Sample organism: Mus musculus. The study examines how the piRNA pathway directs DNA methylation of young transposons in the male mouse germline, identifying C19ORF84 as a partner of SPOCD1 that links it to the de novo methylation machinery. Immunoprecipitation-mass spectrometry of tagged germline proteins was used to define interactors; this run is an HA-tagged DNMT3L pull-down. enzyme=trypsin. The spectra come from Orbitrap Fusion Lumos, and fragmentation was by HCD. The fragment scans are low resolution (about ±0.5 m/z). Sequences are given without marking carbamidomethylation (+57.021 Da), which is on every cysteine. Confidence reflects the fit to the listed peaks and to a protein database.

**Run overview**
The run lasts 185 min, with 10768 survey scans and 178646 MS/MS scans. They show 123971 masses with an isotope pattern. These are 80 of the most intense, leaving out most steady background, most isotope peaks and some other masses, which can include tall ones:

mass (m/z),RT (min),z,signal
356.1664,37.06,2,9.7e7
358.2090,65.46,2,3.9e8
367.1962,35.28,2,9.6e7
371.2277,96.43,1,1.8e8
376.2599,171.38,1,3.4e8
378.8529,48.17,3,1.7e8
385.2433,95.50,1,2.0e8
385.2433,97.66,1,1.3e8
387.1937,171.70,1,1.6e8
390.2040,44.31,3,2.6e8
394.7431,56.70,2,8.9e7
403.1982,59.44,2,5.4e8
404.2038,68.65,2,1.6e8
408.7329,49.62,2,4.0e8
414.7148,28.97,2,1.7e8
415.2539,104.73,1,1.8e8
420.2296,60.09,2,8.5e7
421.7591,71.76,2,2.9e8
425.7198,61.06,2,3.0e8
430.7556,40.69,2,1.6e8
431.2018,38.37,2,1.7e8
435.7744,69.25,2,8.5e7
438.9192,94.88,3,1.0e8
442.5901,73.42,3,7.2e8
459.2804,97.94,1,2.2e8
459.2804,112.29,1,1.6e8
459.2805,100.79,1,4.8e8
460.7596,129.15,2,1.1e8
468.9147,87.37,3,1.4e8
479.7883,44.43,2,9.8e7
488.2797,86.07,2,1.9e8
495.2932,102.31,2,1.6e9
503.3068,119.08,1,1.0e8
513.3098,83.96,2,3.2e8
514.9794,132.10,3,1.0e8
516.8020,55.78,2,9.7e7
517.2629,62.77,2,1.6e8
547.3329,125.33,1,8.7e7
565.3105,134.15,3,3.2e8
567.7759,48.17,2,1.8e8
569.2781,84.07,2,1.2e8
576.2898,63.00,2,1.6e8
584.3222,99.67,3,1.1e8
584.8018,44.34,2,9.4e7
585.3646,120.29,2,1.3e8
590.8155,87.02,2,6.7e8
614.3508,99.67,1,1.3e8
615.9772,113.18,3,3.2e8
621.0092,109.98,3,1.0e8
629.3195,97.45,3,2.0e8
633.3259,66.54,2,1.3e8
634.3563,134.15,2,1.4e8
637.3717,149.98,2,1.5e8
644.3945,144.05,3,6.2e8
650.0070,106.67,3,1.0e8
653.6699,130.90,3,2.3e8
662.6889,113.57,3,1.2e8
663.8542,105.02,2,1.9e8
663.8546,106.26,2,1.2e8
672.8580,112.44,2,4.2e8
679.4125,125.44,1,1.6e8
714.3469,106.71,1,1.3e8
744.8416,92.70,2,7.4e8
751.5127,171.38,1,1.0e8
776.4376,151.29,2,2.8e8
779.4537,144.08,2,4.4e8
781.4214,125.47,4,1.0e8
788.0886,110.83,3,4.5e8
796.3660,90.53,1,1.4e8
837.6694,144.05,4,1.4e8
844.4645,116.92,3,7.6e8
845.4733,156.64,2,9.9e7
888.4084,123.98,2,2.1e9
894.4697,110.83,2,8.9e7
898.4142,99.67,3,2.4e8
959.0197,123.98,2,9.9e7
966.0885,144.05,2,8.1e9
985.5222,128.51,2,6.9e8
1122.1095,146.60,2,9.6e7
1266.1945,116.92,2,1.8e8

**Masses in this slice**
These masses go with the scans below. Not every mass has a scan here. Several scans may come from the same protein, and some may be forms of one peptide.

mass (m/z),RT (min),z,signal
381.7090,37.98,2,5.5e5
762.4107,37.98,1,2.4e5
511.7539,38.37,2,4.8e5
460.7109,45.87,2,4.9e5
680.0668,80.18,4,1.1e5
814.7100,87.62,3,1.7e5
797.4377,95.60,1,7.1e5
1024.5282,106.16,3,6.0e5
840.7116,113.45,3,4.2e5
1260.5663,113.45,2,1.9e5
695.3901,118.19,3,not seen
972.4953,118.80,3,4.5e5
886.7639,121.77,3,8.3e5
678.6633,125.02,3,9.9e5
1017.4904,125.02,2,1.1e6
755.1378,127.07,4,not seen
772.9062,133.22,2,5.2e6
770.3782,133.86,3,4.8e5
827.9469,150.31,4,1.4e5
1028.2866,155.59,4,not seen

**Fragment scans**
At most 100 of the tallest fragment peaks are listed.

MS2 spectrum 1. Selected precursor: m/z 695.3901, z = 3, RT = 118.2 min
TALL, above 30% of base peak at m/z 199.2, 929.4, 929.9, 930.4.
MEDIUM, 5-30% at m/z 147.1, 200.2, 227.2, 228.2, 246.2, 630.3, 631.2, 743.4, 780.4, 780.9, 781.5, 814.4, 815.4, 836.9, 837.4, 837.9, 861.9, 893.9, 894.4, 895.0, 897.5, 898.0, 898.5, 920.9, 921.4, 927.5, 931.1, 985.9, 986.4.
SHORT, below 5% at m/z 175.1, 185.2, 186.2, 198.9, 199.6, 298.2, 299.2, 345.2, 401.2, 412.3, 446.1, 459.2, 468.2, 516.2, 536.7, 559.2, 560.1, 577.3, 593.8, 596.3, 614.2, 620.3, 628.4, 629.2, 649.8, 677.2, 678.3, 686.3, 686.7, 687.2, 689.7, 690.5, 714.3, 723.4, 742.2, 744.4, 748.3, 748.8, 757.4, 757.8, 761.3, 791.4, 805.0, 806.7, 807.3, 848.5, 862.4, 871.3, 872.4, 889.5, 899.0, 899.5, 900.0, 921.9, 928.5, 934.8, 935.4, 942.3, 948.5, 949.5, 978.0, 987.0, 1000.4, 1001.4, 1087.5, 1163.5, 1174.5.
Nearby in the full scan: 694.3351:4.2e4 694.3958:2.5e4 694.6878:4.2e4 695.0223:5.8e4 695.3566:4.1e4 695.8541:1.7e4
Peak annotations:
y1: 147.1
y2: 246.2
y3: 345.2
y13²⁺: 780.4
y14²⁺: 837.4
y15²⁺: 893.9
y16²⁺: 929.9
y17²⁺: 986.4
b2: 227.2
b3: 298.2
b4: 412.3
a2: 199.2
Potential peptides: {"LIANLNM[Oxidation]LLRDENVNVVK": "99%"}

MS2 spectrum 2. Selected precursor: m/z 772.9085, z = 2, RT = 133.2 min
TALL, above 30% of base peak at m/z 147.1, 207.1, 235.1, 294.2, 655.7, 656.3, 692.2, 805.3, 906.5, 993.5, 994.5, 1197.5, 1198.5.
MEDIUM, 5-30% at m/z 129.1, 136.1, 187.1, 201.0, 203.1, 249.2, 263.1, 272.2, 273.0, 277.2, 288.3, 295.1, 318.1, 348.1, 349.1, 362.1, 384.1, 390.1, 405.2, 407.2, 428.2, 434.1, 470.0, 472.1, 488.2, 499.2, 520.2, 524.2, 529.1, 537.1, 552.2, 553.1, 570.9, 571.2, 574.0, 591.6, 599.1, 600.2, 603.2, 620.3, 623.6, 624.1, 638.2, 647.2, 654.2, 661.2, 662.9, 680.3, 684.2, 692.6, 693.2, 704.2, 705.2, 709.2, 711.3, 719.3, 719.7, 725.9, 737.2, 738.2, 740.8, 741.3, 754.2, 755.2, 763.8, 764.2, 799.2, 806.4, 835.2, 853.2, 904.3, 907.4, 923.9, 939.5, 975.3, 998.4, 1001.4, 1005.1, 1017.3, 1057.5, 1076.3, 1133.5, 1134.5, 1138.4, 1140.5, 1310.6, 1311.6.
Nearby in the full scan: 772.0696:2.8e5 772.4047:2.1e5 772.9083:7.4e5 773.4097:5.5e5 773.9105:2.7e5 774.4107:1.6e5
Peak annotations:
y1: 147.1
y2: 294.2
y3: 407.2
y4: 520.2
y6: 692.2
y7: 805.3
y8: 906.5
y9: 993.5
y10: 1140.5
y10²⁺: 570.9
y11: 1197.5
y12: 1310.6
y12²⁺: 656.3
b2: 235.1
b3: 348.1
b4: 405.2
b5: 552.2
b8: 853.2
b11: 1138.4
y1-H2O: 129.1
a2: 207.1
a5: 524.2
precursor-H2O²⁺: 763.8
imm Y: 136.1
y7 M+1: 806.4
y8 M+1: 907.4
y9 M+1: 994.5
y11 M+1: 1198.5
y12 M+1: 1311.6
Potential peptides: {"AYLGM[Oxidation]STLGDLIFK": "99%"}

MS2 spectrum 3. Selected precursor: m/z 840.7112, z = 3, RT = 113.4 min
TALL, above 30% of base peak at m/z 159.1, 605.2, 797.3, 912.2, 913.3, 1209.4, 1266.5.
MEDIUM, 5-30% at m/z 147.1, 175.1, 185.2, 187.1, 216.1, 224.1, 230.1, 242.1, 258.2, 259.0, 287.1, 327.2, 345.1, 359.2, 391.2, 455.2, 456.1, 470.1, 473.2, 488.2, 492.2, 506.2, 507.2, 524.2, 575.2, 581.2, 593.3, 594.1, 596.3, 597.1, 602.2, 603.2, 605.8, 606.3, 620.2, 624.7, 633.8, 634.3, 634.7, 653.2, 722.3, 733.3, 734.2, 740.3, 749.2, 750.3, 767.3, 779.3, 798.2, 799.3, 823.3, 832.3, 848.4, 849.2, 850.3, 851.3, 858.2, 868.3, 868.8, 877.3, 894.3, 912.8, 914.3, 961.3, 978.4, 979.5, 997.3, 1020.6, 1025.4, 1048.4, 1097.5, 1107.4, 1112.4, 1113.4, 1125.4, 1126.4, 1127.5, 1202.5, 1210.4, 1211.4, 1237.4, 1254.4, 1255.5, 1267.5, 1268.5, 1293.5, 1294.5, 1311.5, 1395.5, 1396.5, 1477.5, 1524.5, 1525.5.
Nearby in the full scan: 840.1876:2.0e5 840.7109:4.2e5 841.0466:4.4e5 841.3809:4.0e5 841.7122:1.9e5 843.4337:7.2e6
Peak annotations:
y1: 175.1
y3: 391.2
y4: 492.2
y5: 593.3
y6: 740.3
y7: 797.3
y8: 912.2
y9: 1025.4
y10: 1112.4
y11: 1209.4
y11²⁺: 605.2
y12: 1266.5
y12²⁺: 633.8
y13: 1395.5
y14: 1524.5
y16²⁺: 877.3
b2: 187.1
b3: 258.2
b4: 345.1
b5: 473.2
b6: 620.2
b7: 767.3
b10: 1125.4
b11: 1254.4
b12: 1311.5
y2-NH3: 287.1
y5-H2O: 575.2
y6-H2O: 722.3
y7-H2O: 779.3
y8-H2O: 894.3
y11-H2O²⁺: 596.3
y12-H2O²⁺: 624.7
b4-H2O: 327.2
b5-H2O: 455.2
b6-H2O: 602.2
b7-H2O: 749.2
b9-H2O: 978.4
b10-H2O: 1107.4
b12-H2O: 1293.5
b14-H2O: 1477.5
a2: 159.1
a3: 230.1
a10: 1097.5
b8 or y16-H2O²⁺: 868.3
y5 M+1: 594.1
y7 M+1: 798.2
y10 M+1: 1113.4
b10 M+1: 1126.4
y11 M+1: 1210.4
b11 M+1: 1255.5
y12 M+1: 1267.5
y13 M+1: 1396.5
y14 M+1: 1525.5
Potential peptides: {"SVASQFFTQEEGPSIDGM[Oxidation]TTSER": "99%"}

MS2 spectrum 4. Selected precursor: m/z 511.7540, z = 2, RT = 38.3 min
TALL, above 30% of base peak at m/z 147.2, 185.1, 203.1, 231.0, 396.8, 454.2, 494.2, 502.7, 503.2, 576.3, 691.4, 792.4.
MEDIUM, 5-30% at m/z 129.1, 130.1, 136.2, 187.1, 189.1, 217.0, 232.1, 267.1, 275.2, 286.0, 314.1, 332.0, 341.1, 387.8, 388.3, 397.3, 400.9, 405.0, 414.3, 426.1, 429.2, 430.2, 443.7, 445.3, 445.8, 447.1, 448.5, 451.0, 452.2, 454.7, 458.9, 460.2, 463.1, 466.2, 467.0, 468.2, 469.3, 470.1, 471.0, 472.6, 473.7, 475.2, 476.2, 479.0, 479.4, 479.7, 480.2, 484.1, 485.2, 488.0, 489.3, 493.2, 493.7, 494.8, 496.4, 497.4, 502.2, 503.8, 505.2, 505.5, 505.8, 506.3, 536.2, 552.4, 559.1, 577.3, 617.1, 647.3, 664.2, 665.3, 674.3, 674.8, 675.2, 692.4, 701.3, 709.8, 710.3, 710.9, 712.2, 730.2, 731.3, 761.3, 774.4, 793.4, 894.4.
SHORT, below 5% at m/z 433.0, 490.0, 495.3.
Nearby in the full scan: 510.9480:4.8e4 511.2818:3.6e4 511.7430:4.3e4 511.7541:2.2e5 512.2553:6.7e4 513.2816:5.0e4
Peak annotations:
y1: 147.2
y2: 275.2
y3: 388.3
y4: 489.3
y5: 576.3
y6: 691.4
y7: 792.4
y7²⁺: 396.8
y8²⁺: 454.2
b2: 231.0
b3: 332.0
b4: 447.1
y1-H2O: 129.1
y6-NH3: 674.3
y7-H2O: 774.4
b3-H2O: 314.1
b4-H2O: 429.2
b6-H2O: 617.1
b7-H2O: 730.2
a2: 203.1
precursor-H2O²⁺: 502.7
y5 M+1: 577.3
y6 M+1: 692.4
y7 M+1: 793.4
Potential peptides: {"DDTDSTLKK": "99%"}

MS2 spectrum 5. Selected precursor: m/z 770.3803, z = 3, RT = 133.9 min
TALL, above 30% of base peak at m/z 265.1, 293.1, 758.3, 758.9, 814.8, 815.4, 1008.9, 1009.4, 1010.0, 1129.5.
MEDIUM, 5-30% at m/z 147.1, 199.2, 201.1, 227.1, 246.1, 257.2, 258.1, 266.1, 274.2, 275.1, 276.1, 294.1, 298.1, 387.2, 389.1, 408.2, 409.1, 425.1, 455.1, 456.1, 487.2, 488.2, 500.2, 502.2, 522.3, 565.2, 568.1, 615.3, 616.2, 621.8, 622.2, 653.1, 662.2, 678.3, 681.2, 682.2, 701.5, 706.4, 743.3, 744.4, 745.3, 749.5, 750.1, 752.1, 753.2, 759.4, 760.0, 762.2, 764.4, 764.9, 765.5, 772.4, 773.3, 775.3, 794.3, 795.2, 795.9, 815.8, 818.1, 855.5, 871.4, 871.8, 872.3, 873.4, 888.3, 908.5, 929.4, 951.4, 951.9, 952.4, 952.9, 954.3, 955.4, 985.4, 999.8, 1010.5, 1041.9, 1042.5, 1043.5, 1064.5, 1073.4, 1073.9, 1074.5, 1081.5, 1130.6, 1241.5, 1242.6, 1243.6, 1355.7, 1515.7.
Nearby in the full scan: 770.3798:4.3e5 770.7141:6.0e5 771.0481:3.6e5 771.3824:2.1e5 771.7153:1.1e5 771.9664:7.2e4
Peak annotations:
y1: 147.1
y2: 275.1
y4: 487.2
y5: 615.3
y6: 744.4
y7: 872.3
y8: 985.4
y9: 1042.5
y10: 1129.5
y10²⁺: 565.2
y11: 1242.6
y11²⁺: 621.8
y12: 1355.7
y12²⁺: 678.3
y13: 1515.7
y13²⁺: 758.3
y14²⁺: 814.8
y15²⁺: 871.4
y17²⁺: 1009.4
b2: 293.1
b3: 408.2
b4: 568.1
b5: 681.2
b6: 794.3
b7: 954.3
y2-NH3: 258.1
y13-H2O²⁺: 749.5
y18-H2O²⁺: 1064.5
a2: 265.1
y16²⁺ or b16-H2O²⁺: 951.4
precursor-H2O³⁺: 764.4
y4 M+1: 488.2
b5 M+1: 682.2
y6 M+1: 745.3
y7 M+1: 873.4
y9 M+1: 1043.5
y10 M+1: 1130.6
y11 M+1: 1243.6
Potential peptides: {"YEDCLICLLSGLQEKPDQK": "99%"}

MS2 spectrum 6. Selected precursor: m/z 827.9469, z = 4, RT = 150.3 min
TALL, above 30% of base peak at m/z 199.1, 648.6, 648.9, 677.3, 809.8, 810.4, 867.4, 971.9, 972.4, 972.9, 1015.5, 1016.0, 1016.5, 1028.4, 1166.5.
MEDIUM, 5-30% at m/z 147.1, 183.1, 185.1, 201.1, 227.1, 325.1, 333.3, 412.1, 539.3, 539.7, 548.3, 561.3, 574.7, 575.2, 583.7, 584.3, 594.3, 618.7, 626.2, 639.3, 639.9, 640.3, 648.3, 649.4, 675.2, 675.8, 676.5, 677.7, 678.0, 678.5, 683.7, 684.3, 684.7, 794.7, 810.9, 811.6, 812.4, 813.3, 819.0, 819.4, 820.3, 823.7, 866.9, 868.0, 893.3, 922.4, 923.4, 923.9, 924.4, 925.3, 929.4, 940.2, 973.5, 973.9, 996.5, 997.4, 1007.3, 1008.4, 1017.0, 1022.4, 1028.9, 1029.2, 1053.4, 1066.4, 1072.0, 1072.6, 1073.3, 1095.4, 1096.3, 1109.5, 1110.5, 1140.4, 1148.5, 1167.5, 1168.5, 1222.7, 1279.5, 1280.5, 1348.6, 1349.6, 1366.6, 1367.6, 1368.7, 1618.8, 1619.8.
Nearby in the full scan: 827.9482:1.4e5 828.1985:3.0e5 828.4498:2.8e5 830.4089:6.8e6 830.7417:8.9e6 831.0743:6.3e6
Peak annotations:
y1: 147.1
y3: 333.3
y5: 561.3
y6: 675.2
y7: 812.4
y8: 925.3
y9: 996.5
y10: 1109.5
y11: 1222.7
y15: 1618.8
y15²⁺: 810.4
y16²⁺: 867.4
y17²⁺: 923.9
y18²⁺: 972.4
y18³⁺: 648.6
y19²⁺: 1015.5
y19³⁺: 677.3
y20²⁺: 1072.6
y30³⁺: 1028.4
b2: 227.1
b9: 893.3
b10: 1008.4
b11: 1095.4
b11²⁺: 548.3
b12: 1166.5
b12²⁺: 583.7
b13: 1279.5
b14: 1366.6
b14-H2O: 1348.6
a2: 199.1
b8-NH3 or y24-H2O³⁺: 819.4
precursor-H2O⁴⁺: 823.7
y7 M+1: 813.3
y9 M+1: 997.4
b11 M+1: 1096.3
b12 M+1: 1167.5
b13 M+1: 1280.5
b14-H2O M+1: 1349.6
b14 M+1: 1367.6
Potential peptides: {"LLGTQHGEGN[Deamidated]SALSPLNPGELLIALHNIDSVK": "75%", "LLGTQ[Deamidated]HGEGNSALSPLNPGELLIALHNIDSVK": "20%"}
Too few site-determining ions to place the modification firmly.

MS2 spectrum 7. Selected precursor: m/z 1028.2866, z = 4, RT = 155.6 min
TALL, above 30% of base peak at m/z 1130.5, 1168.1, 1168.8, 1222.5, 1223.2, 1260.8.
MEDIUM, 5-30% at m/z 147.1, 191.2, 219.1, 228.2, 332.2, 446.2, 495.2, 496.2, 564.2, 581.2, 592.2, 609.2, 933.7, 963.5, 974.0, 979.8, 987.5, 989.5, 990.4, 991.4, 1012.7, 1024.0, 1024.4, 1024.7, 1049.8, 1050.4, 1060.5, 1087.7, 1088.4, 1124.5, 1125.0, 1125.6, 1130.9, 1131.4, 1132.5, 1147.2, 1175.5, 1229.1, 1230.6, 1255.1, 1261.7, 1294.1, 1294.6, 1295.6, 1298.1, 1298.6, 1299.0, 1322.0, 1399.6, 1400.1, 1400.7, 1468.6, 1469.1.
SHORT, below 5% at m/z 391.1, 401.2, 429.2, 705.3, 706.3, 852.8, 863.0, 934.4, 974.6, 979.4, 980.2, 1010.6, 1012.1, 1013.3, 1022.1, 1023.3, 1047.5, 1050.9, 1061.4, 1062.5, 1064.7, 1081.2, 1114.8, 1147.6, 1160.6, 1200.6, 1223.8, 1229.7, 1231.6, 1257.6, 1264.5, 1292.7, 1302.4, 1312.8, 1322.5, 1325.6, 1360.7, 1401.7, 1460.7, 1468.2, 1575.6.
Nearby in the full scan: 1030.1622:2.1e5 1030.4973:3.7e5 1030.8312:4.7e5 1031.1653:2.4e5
Peak annotations:
y1: 147.1
y8: 989.5
y9: 1060.5
y11: 1230.6
y13: 1460.7
y14: 1575.6
y18²⁺: 974.0
y19²⁺: 1047.5
y24²⁺: 1294.1
y26²⁺: 1400.1
y27²⁺: 1468.2
y30³⁺: 1087.7
y31³⁺: 1130.5
y32³⁺: 1168.1
y33³⁺: 1222.5
y34³⁺: 1260.8
y35³⁺: 1298.1
b2: 219.1
b3: 332.2
b4: 446.2
b5: 609.2
b8: 963.5
b10: 1175.5
b11: 1312.8
y2-H2O: 228.2
b4-NH3: 429.2
a2: 191.2
y36³⁺ or b36³⁺: 1322.0
y8 M+1: 990.4
y9 M+1: 1061.4
y11 M+1: 1231.6
Potential peptides: {"FALNYLQLLVHPNPPSVLFGADKDTEVAAPWTEETVK": "99%"}

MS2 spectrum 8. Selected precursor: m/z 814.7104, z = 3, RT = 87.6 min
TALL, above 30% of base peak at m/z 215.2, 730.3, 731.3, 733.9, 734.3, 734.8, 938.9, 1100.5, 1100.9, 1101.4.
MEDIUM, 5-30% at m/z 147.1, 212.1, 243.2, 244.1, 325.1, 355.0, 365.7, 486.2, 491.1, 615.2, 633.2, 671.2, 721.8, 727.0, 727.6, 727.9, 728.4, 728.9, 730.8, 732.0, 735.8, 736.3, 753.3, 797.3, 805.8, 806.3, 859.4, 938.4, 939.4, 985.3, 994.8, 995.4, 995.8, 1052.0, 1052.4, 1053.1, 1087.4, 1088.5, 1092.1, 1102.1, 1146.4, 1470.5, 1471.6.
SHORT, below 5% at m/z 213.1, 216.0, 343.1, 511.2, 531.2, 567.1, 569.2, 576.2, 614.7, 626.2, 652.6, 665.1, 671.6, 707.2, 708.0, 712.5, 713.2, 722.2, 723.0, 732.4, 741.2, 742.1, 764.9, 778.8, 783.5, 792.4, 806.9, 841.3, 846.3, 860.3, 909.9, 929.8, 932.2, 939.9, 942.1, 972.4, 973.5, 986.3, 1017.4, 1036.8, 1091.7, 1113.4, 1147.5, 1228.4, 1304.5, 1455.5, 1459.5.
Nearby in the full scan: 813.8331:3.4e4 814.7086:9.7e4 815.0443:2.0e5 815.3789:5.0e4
Peak annotations:
y1: 147.1
y6: 576.2
y7: 633.2
y8: 730.3
y8²⁺: 365.7
y9: 859.4
y10: 972.4
y11: 1087.4
y14: 1459.5
y17²⁺: 909.9
y18²⁺: 938.9
y19²⁺: 995.4
y20²⁺: 1052.4
y21²⁺: 1100.9
y21³⁺: 734.3
b2: 243.2
b5: 567.1
b7: 753.3
b13: 1470.5
b14²⁺: 792.4
a2: 215.2
b7-NH3 or b13²⁺: 736.3
y9 M+1: 860.3
b13 M+1: 1471.6
Potential peptides: {"LEPNLGEDDEDKDLEPGPSGTSK": "99%"}

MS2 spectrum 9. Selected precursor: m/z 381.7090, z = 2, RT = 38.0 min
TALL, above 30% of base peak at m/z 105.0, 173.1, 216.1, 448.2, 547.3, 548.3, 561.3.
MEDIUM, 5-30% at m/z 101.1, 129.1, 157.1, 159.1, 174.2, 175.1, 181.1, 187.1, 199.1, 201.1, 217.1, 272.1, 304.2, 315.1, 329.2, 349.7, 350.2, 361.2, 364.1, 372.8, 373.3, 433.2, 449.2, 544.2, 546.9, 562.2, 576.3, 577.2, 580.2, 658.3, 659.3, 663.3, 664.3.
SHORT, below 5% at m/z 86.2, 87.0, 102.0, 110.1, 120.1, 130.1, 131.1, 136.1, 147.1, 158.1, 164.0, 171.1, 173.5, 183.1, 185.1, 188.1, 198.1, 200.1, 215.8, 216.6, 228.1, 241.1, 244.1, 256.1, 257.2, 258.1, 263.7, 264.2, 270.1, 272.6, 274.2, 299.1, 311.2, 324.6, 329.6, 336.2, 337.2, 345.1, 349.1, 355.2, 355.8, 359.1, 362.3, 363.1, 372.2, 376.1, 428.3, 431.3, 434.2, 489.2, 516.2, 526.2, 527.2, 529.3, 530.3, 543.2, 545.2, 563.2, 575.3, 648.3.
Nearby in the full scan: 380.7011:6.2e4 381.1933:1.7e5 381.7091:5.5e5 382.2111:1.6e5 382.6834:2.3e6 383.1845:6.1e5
Peak annotations:
y1: 175.1
y3: 361.2
y4: 448.2
y5: 547.3
b2: 216.1
b3: 315.1
b5: 489.2
y6-NH3: 658.3
b2-H2O: 198.1
b2-NH3: 199.1
y3 M+1: 362.3
y4 M+1: 449.2
y5 M+1: 548.3
y6-NH3 M+1: 659.3
Potential peptides: {"SQVSSVR": "95%"}

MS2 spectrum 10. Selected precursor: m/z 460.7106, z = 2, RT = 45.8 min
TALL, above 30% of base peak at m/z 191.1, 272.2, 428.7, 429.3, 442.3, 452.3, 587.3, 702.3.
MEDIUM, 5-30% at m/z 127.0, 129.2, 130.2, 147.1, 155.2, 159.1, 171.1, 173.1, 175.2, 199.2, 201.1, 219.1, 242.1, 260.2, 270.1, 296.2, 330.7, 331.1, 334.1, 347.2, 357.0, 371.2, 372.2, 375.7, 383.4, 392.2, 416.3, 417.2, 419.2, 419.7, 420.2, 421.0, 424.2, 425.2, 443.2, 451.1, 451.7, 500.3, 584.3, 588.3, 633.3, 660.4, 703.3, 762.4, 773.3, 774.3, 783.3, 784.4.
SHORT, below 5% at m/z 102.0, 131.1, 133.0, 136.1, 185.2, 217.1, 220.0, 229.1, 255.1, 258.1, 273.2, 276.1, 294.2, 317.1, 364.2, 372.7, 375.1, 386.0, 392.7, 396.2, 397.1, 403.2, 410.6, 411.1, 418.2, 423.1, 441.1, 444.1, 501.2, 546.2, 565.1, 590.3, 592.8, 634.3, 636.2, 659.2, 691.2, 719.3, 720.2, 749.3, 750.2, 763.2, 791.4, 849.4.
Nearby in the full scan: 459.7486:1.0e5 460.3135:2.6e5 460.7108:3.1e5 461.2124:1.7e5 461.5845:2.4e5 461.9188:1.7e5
Peak annotations:
y1: 175.2
y2: 272.2
y3: 371.2
y4: 500.3
y5: 587.3
y6: 702.3
y7: 773.3
b2: 219.1
b3: 334.1
y2-NH3: 255.1
b2-H2O: 201.1
b4-H2O: 403.2
a2: 191.1
precursor-H2O²⁺: 451.7
y4 M+1: 501.2
y5 M+1: 588.3
y6 M+1: 703.3
y7 M+1: 774.3
Potential peptides: {"M[Oxidation]ADSEVPR": "99%"}

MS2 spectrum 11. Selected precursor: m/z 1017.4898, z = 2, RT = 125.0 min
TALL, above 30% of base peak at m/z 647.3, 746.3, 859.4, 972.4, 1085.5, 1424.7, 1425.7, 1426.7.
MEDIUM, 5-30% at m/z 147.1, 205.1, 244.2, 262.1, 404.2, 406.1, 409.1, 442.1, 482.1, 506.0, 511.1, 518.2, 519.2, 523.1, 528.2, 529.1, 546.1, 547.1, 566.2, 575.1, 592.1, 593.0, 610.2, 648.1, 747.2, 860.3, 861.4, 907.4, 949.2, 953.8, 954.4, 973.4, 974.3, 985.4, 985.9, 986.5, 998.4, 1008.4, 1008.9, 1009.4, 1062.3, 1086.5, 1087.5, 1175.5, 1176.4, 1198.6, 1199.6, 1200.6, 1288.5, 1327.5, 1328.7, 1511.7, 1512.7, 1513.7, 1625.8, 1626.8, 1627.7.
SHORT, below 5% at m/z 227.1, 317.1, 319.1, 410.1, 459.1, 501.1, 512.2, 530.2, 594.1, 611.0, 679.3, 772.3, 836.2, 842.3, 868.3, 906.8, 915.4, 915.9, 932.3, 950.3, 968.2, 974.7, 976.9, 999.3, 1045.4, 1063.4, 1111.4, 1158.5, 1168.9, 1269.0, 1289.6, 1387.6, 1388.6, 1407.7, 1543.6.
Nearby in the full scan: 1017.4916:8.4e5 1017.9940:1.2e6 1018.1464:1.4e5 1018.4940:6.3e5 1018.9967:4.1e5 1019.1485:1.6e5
Peak annotations:
y1: 147.1
y2: 244.2
y3: 404.2
y4: 518.2
y5: 647.3
y6: 746.3
y7: 859.4
y8: 972.4
y9: 1085.5
y10: 1198.6
y12: 1424.7
y13: 1511.7
y14: 1625.8
y16²⁺: 915.4
b2: 205.1
b3: 262.1
b4: 409.1
b5: 523.1
b6: 610.2
b8: 836.2
b9: 949.2
b10: 1062.3
b11: 1175.5
b12: 1288.5
b13: 1387.6
y2-NH3: 227.1
y4-NH3: 501.1
y7-NH3: 842.3
y8-H2O: 954.4
y12-NH3: 1407.7
b5-NH3: 506.0
b6-H2O: 592.1
b6-NH3: 593.0
b9-NH3: 932.3
b10-NH3: 1045.4
b11-NH3: 1158.5
precursor-H2O²⁺: 1008.4
precursor-NH3²⁺: 1009.4
b4 M+1: 410.1
y4 M+1: 519.2
b6-NH3 M+1: 594.1
b6 M+1: 611.0
y5 M+1: 648.1
y6 M+1: 747.2
y7 M+1: 860.3
b9 M+1: 950.3
y8 M+1: 973.4
b10 M+1: 1063.4
y9 M+1: 1086.5
b11 M+1: 1176.4
y10 M+1: 1199.6
b12 M+1: 1289.6
y12 M+1: 1425.7
y13 M+1: 1512.7
y14 M+1: 1626.8
Potential peptides: {"GM[Oxidation]GM[Oxidation]NSPELLLLVENCPK": "99%"}

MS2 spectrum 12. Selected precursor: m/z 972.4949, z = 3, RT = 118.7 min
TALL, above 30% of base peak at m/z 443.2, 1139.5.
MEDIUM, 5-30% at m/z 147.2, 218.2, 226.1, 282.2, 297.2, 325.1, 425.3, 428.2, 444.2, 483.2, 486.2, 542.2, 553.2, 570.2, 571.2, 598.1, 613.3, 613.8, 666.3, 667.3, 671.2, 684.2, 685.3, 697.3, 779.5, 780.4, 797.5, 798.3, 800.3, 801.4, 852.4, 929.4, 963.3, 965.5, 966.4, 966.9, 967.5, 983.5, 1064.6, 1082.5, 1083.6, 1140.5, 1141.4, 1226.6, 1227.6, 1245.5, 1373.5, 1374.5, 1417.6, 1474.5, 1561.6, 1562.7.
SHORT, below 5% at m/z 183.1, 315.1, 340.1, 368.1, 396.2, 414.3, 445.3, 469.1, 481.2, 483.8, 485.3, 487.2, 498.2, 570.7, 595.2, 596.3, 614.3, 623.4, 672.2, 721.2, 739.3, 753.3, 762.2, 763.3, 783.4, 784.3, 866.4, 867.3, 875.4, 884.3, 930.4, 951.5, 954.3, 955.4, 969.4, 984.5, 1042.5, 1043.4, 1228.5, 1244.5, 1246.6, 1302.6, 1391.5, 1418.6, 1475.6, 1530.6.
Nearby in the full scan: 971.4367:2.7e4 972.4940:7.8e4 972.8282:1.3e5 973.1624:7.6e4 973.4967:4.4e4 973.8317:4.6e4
Peak annotations:
y1: 147.2
y2: 218.2
y4: 443.2
y5: 542.2
y7: 800.3
y8: 929.4
y9: 1042.5
y12: 1373.5
y13: 1474.5
y14: 1561.6
y18²⁺: 966.9
y24²⁺: 1244.5
b4: 428.2
b5: 485.3
b6: 613.3
b7: 684.2
b8: 797.5
b10: 983.5
b11: 1082.5
b3-H2O: 282.2
b6-H2O: 595.2
b7-H2O: 666.3
b8-H2O: 779.5
b9-H2O: 866.4
b10-H2O: 965.5
b11-H2O: 1064.6
y10²⁺ or b12²⁺: 570.2
y10 or b12: 1139.5
y11 or b13: 1226.6
y4 M+1: 444.2
b8 M+1: 798.3
y7 M+1: 801.4
y8 M+1: 930.4
b11 M+1: 1083.6
y12 M+1: 1374.5
y13 M+1: 1475.6
y14 M+1: 1562.7
Potential peptides: {"LSVQGQAISVVGSQSTM[Oxidation]SPLEEEVPQAK": "99%"}

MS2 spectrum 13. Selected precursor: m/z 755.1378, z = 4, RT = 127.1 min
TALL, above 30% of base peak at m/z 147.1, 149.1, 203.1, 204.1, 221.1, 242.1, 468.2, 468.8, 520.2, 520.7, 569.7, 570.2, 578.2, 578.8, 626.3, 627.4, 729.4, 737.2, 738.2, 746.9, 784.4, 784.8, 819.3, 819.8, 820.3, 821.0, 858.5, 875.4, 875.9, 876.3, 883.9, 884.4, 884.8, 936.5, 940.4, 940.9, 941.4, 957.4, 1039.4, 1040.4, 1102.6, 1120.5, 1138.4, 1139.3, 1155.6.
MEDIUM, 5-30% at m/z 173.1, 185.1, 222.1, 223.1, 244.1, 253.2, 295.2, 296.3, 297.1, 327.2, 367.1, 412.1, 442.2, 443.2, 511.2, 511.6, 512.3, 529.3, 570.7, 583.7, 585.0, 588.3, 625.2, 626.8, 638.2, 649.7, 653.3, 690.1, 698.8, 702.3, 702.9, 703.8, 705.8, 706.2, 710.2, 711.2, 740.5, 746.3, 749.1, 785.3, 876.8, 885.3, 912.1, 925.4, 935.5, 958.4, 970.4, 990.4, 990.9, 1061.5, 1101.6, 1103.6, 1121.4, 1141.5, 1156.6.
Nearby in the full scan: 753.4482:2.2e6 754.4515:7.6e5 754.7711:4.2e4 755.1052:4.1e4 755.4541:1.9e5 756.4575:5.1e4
Peak annotations:
y1: 147.1
y6: 626.3
y10: 1061.5
y13²⁺: 702.9
y14²⁺: 784.4
y15²⁺: 819.8
y16²⁺: 883.9
y17²⁺: 940.4
y18²⁺: 990.4
y24³⁺: 912.1
b6²⁺: 412.1
b8: 1039.4
b8²⁺: 520.2
b9: 1138.4
b9²⁺: 569.7
y5 or b4: 529.3
b9 M+1: 1139.3
Potential peptides: {"QRPM[Oxidation]FM[Oxidation]SEVIQAYETLHANLPPTLAK": "98%"}

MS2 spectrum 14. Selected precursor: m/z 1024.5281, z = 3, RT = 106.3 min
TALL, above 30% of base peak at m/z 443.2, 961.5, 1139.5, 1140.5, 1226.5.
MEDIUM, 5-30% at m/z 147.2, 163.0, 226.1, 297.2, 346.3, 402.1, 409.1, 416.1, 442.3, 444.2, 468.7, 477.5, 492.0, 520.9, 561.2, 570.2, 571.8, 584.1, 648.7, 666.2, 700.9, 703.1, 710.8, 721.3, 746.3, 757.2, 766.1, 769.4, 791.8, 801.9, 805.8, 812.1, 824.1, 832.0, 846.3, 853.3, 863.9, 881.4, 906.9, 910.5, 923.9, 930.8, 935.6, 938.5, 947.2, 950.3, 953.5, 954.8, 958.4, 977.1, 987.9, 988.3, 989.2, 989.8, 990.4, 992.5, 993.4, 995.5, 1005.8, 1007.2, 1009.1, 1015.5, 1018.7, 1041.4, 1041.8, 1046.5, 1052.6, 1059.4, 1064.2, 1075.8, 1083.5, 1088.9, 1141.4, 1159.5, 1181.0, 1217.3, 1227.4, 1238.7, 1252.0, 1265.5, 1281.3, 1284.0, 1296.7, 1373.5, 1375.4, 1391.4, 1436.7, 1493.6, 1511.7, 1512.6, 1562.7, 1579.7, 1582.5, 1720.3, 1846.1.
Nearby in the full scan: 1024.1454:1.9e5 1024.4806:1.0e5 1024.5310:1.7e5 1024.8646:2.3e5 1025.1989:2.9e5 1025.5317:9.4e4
Against scan 12, the neutral mass is about 156.10 Da heavier. Recurring here: scan 12's y1, y4 and y12. Shifted by that mass: scan 12's b4 to 584.1 (b5 here), b6 to 769.4 (b7 here), b8 to 953.5 (b9 here), b11 to 1238.7 (b12 here).
Peak annotations:
y1: 147.2
y3: 346.3
y4: 443.2
y10: 1139.5
y11: 1226.5
y12: 1373.5
b5: 584.1
b7: 769.4
b9: 953.5
b9²⁺: 477.5
b10²⁺: 520.9
b12: 1238.7
b20²⁺: 1015.5
b24²⁺: 1265.5
precursor-H2O³⁺: 1018.7
y4 M+1: 444.2
y10 M+1: 1140.5
y11 M+1: 1227.4
Potential peptides: {"RLSVQGQAISVVGSQSTM[Oxidation]SPLEEEVPQAK": "99%"}

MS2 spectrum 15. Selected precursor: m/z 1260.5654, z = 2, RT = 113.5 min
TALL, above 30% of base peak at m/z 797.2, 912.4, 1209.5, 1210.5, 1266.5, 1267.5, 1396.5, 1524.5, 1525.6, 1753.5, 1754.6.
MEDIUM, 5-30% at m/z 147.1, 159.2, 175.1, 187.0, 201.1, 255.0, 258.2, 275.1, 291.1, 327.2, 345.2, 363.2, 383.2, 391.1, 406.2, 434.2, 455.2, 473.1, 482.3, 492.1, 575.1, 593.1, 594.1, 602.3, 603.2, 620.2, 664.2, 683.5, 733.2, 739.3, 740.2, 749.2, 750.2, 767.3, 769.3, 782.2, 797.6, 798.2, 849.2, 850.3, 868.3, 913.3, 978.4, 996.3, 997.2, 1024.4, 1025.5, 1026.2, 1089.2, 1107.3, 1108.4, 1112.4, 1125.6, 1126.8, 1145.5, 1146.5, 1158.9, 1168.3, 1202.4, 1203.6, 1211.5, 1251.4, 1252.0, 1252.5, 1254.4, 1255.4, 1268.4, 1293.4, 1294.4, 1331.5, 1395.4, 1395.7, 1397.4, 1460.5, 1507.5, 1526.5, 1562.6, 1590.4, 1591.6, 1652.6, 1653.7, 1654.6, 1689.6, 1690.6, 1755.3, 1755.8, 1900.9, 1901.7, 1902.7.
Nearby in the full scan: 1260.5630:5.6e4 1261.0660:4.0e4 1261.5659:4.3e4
The same neutral mass as scan 3, at another charge and at about the same time. The peaks in common include scan 3's y7, y8, y9, y10, y11, y12, y13 and y14.
Peak annotations:
y1: 175.1
y3: 391.1
y4: 492.1
y5: 593.1
y7: 797.2
y8: 912.4
y9: 1025.5
y10: 1112.4
y11: 1209.5
y12: 1266.5
y13: 1395.4
y14: 1524.5
y15: 1652.6
y16: 1753.5
y17: 1900.9
y18²⁺: 1024.4
b2: 187.0
b3: 258.2
b4: 345.2
b5: 473.1
b6: 620.2
b7: 767.3
b8: 868.3
b9: 996.3
b10: 1125.6
b11: 1254.4
y5-H2O: 575.1
y14-NH3: 1507.5
b4-H2O: 327.2
b5-H2O: 455.2
b6-H2O: 602.3
b7-H2O: 749.2
b9-H2O: 978.4
b10-H2O: 1107.3
b12-H2O: 1293.4
b12-NH3: 1294.4
b15-NH3: 1591.6
a2: 159.2
a7: 739.3
precursor-H2O²⁺: 1251.4
y5 M+1: 594.1
y8 M+1: 913.3
b9 M+1: 997.2
y11 M+1: 1210.5
b11 M+1: 1255.4
y12 M+1: 1267.5
y14 M+1: 1525.6
y15 M+1: 1653.7
y16 M+1: 1754.6
Potential peptides: {"SVASQFFTQEEGPSIDGM[Oxidation]TTSER": "99%"}

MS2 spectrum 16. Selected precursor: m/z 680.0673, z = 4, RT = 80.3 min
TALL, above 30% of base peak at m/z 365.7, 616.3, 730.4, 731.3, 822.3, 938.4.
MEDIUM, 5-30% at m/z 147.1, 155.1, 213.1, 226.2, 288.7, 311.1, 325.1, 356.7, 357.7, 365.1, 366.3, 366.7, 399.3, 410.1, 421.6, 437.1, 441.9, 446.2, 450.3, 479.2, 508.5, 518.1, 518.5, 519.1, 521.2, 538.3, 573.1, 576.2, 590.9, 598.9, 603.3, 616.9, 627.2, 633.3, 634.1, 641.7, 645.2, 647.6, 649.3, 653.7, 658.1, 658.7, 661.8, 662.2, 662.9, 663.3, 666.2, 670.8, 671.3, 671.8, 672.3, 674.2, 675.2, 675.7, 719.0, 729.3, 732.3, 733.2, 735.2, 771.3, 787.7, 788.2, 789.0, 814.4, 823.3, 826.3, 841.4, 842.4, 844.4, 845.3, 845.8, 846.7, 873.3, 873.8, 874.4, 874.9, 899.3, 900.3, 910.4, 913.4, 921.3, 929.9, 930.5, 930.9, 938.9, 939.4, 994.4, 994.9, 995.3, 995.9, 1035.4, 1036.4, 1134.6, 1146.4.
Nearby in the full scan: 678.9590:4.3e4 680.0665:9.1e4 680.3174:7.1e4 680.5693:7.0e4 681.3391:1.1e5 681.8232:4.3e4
Against scan 8, this peptide measures about 275.13 Da heavier. Shared peaks include that scan's y1, y6, y7, y8 and y18²⁺. Shifted by that mass: scan 8's b2 to 518.1 (b4 here), b5 to 842.4 (b7 here).
Peak annotations:
y1: 147.1
y5: 479.2
y6: 576.2
y6²⁺: 288.7
y7: 633.3
y8: 730.4
y16²⁺: 845.3
y17²⁺: 910.4
y18²⁺: 938.4
b4: 518.1
b6: 729.3
b6²⁺: 365.1
b7: 842.4
b8: 899.3
b8²⁺: 450.3
b15²⁺: 873.3
b17²⁺: 994.4
y7-NH3: 616.3
a7: 814.4
precursor-H2O⁴⁺: 675.7
y8 M+1: 731.3
b8 M+1: 900.3
Potential peptides: {"M[Oxidation]KLEPNLGEDDEDKDLEPGPSGTSK": "99%"}

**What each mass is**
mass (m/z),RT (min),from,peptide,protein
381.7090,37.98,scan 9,SQVSSVR,Sympk
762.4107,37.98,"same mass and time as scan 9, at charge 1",SQVSSVR,Sympk
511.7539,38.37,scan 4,DDTDSTLKK,Sympk
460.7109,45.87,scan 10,M[Oxidation]ADSEVPR,Sympk
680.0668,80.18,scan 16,M[Oxidation]KLEPNLGEDDEDKDLEPGPSGTSK,Sympk
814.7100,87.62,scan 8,LEPNLGEDDEDKDLEPGPSGTSK,Sympk
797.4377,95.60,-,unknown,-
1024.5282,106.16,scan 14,RLSVQGQAISVVGSQSTM[Oxidation]SPLEEEVPQAK,Sympk
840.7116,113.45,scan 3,SVASQFFTQEEGPSIDGM[Oxidation]TTSER,Sympk
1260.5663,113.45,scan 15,SVASQFFTQEEGPSIDGM[Oxidation]TTSER,Sympk
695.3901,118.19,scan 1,LIANLNM[Oxidation]LLRDENVNVVK,Sympk
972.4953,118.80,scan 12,LSVQGQAISVVGSQSTM[Oxidation]SPLEEEVPQAK,Sympk
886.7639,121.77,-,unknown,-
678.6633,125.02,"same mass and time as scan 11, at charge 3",GM[Oxidation]GM[Oxidation]NSPELLLLVENCPK,Sympk
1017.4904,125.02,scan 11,GM[Oxidation]GM[Oxidation]NSPELLLLVENCPK,Sympk
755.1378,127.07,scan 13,QRPM[Oxidation]FM[Oxidation]SEVIQAYETLHANLPPTLAK,Sympk
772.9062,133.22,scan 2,AYLGM[Oxidation]STLGDLIFK,Sympk
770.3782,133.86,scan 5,YEDCLICLLSGLQEKPDQK,Sympk
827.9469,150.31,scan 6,LLGTQHGEGN[Deamidated]SALSPLNPGELLIALHNIDSVK (site uncertain),Sympk
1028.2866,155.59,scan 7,FALNYLQLLVHPNPPSVLFGADKDTEVAAPWTEETVK,Sympk

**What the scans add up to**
- Scans 1, 2, 3, 4, 5, 6, 7, 8, 9, 10, 11, 12, 13, 14, 15 and 16: 15 peptides of Symplekin (Sympk, Q80X82). These scans cover residues 13-35, 110-127, 198-205, 266-298, 351-384, 492-520, 642-660, 692-705, 752-788, 833-850 and 925-956 of its 1288 residues.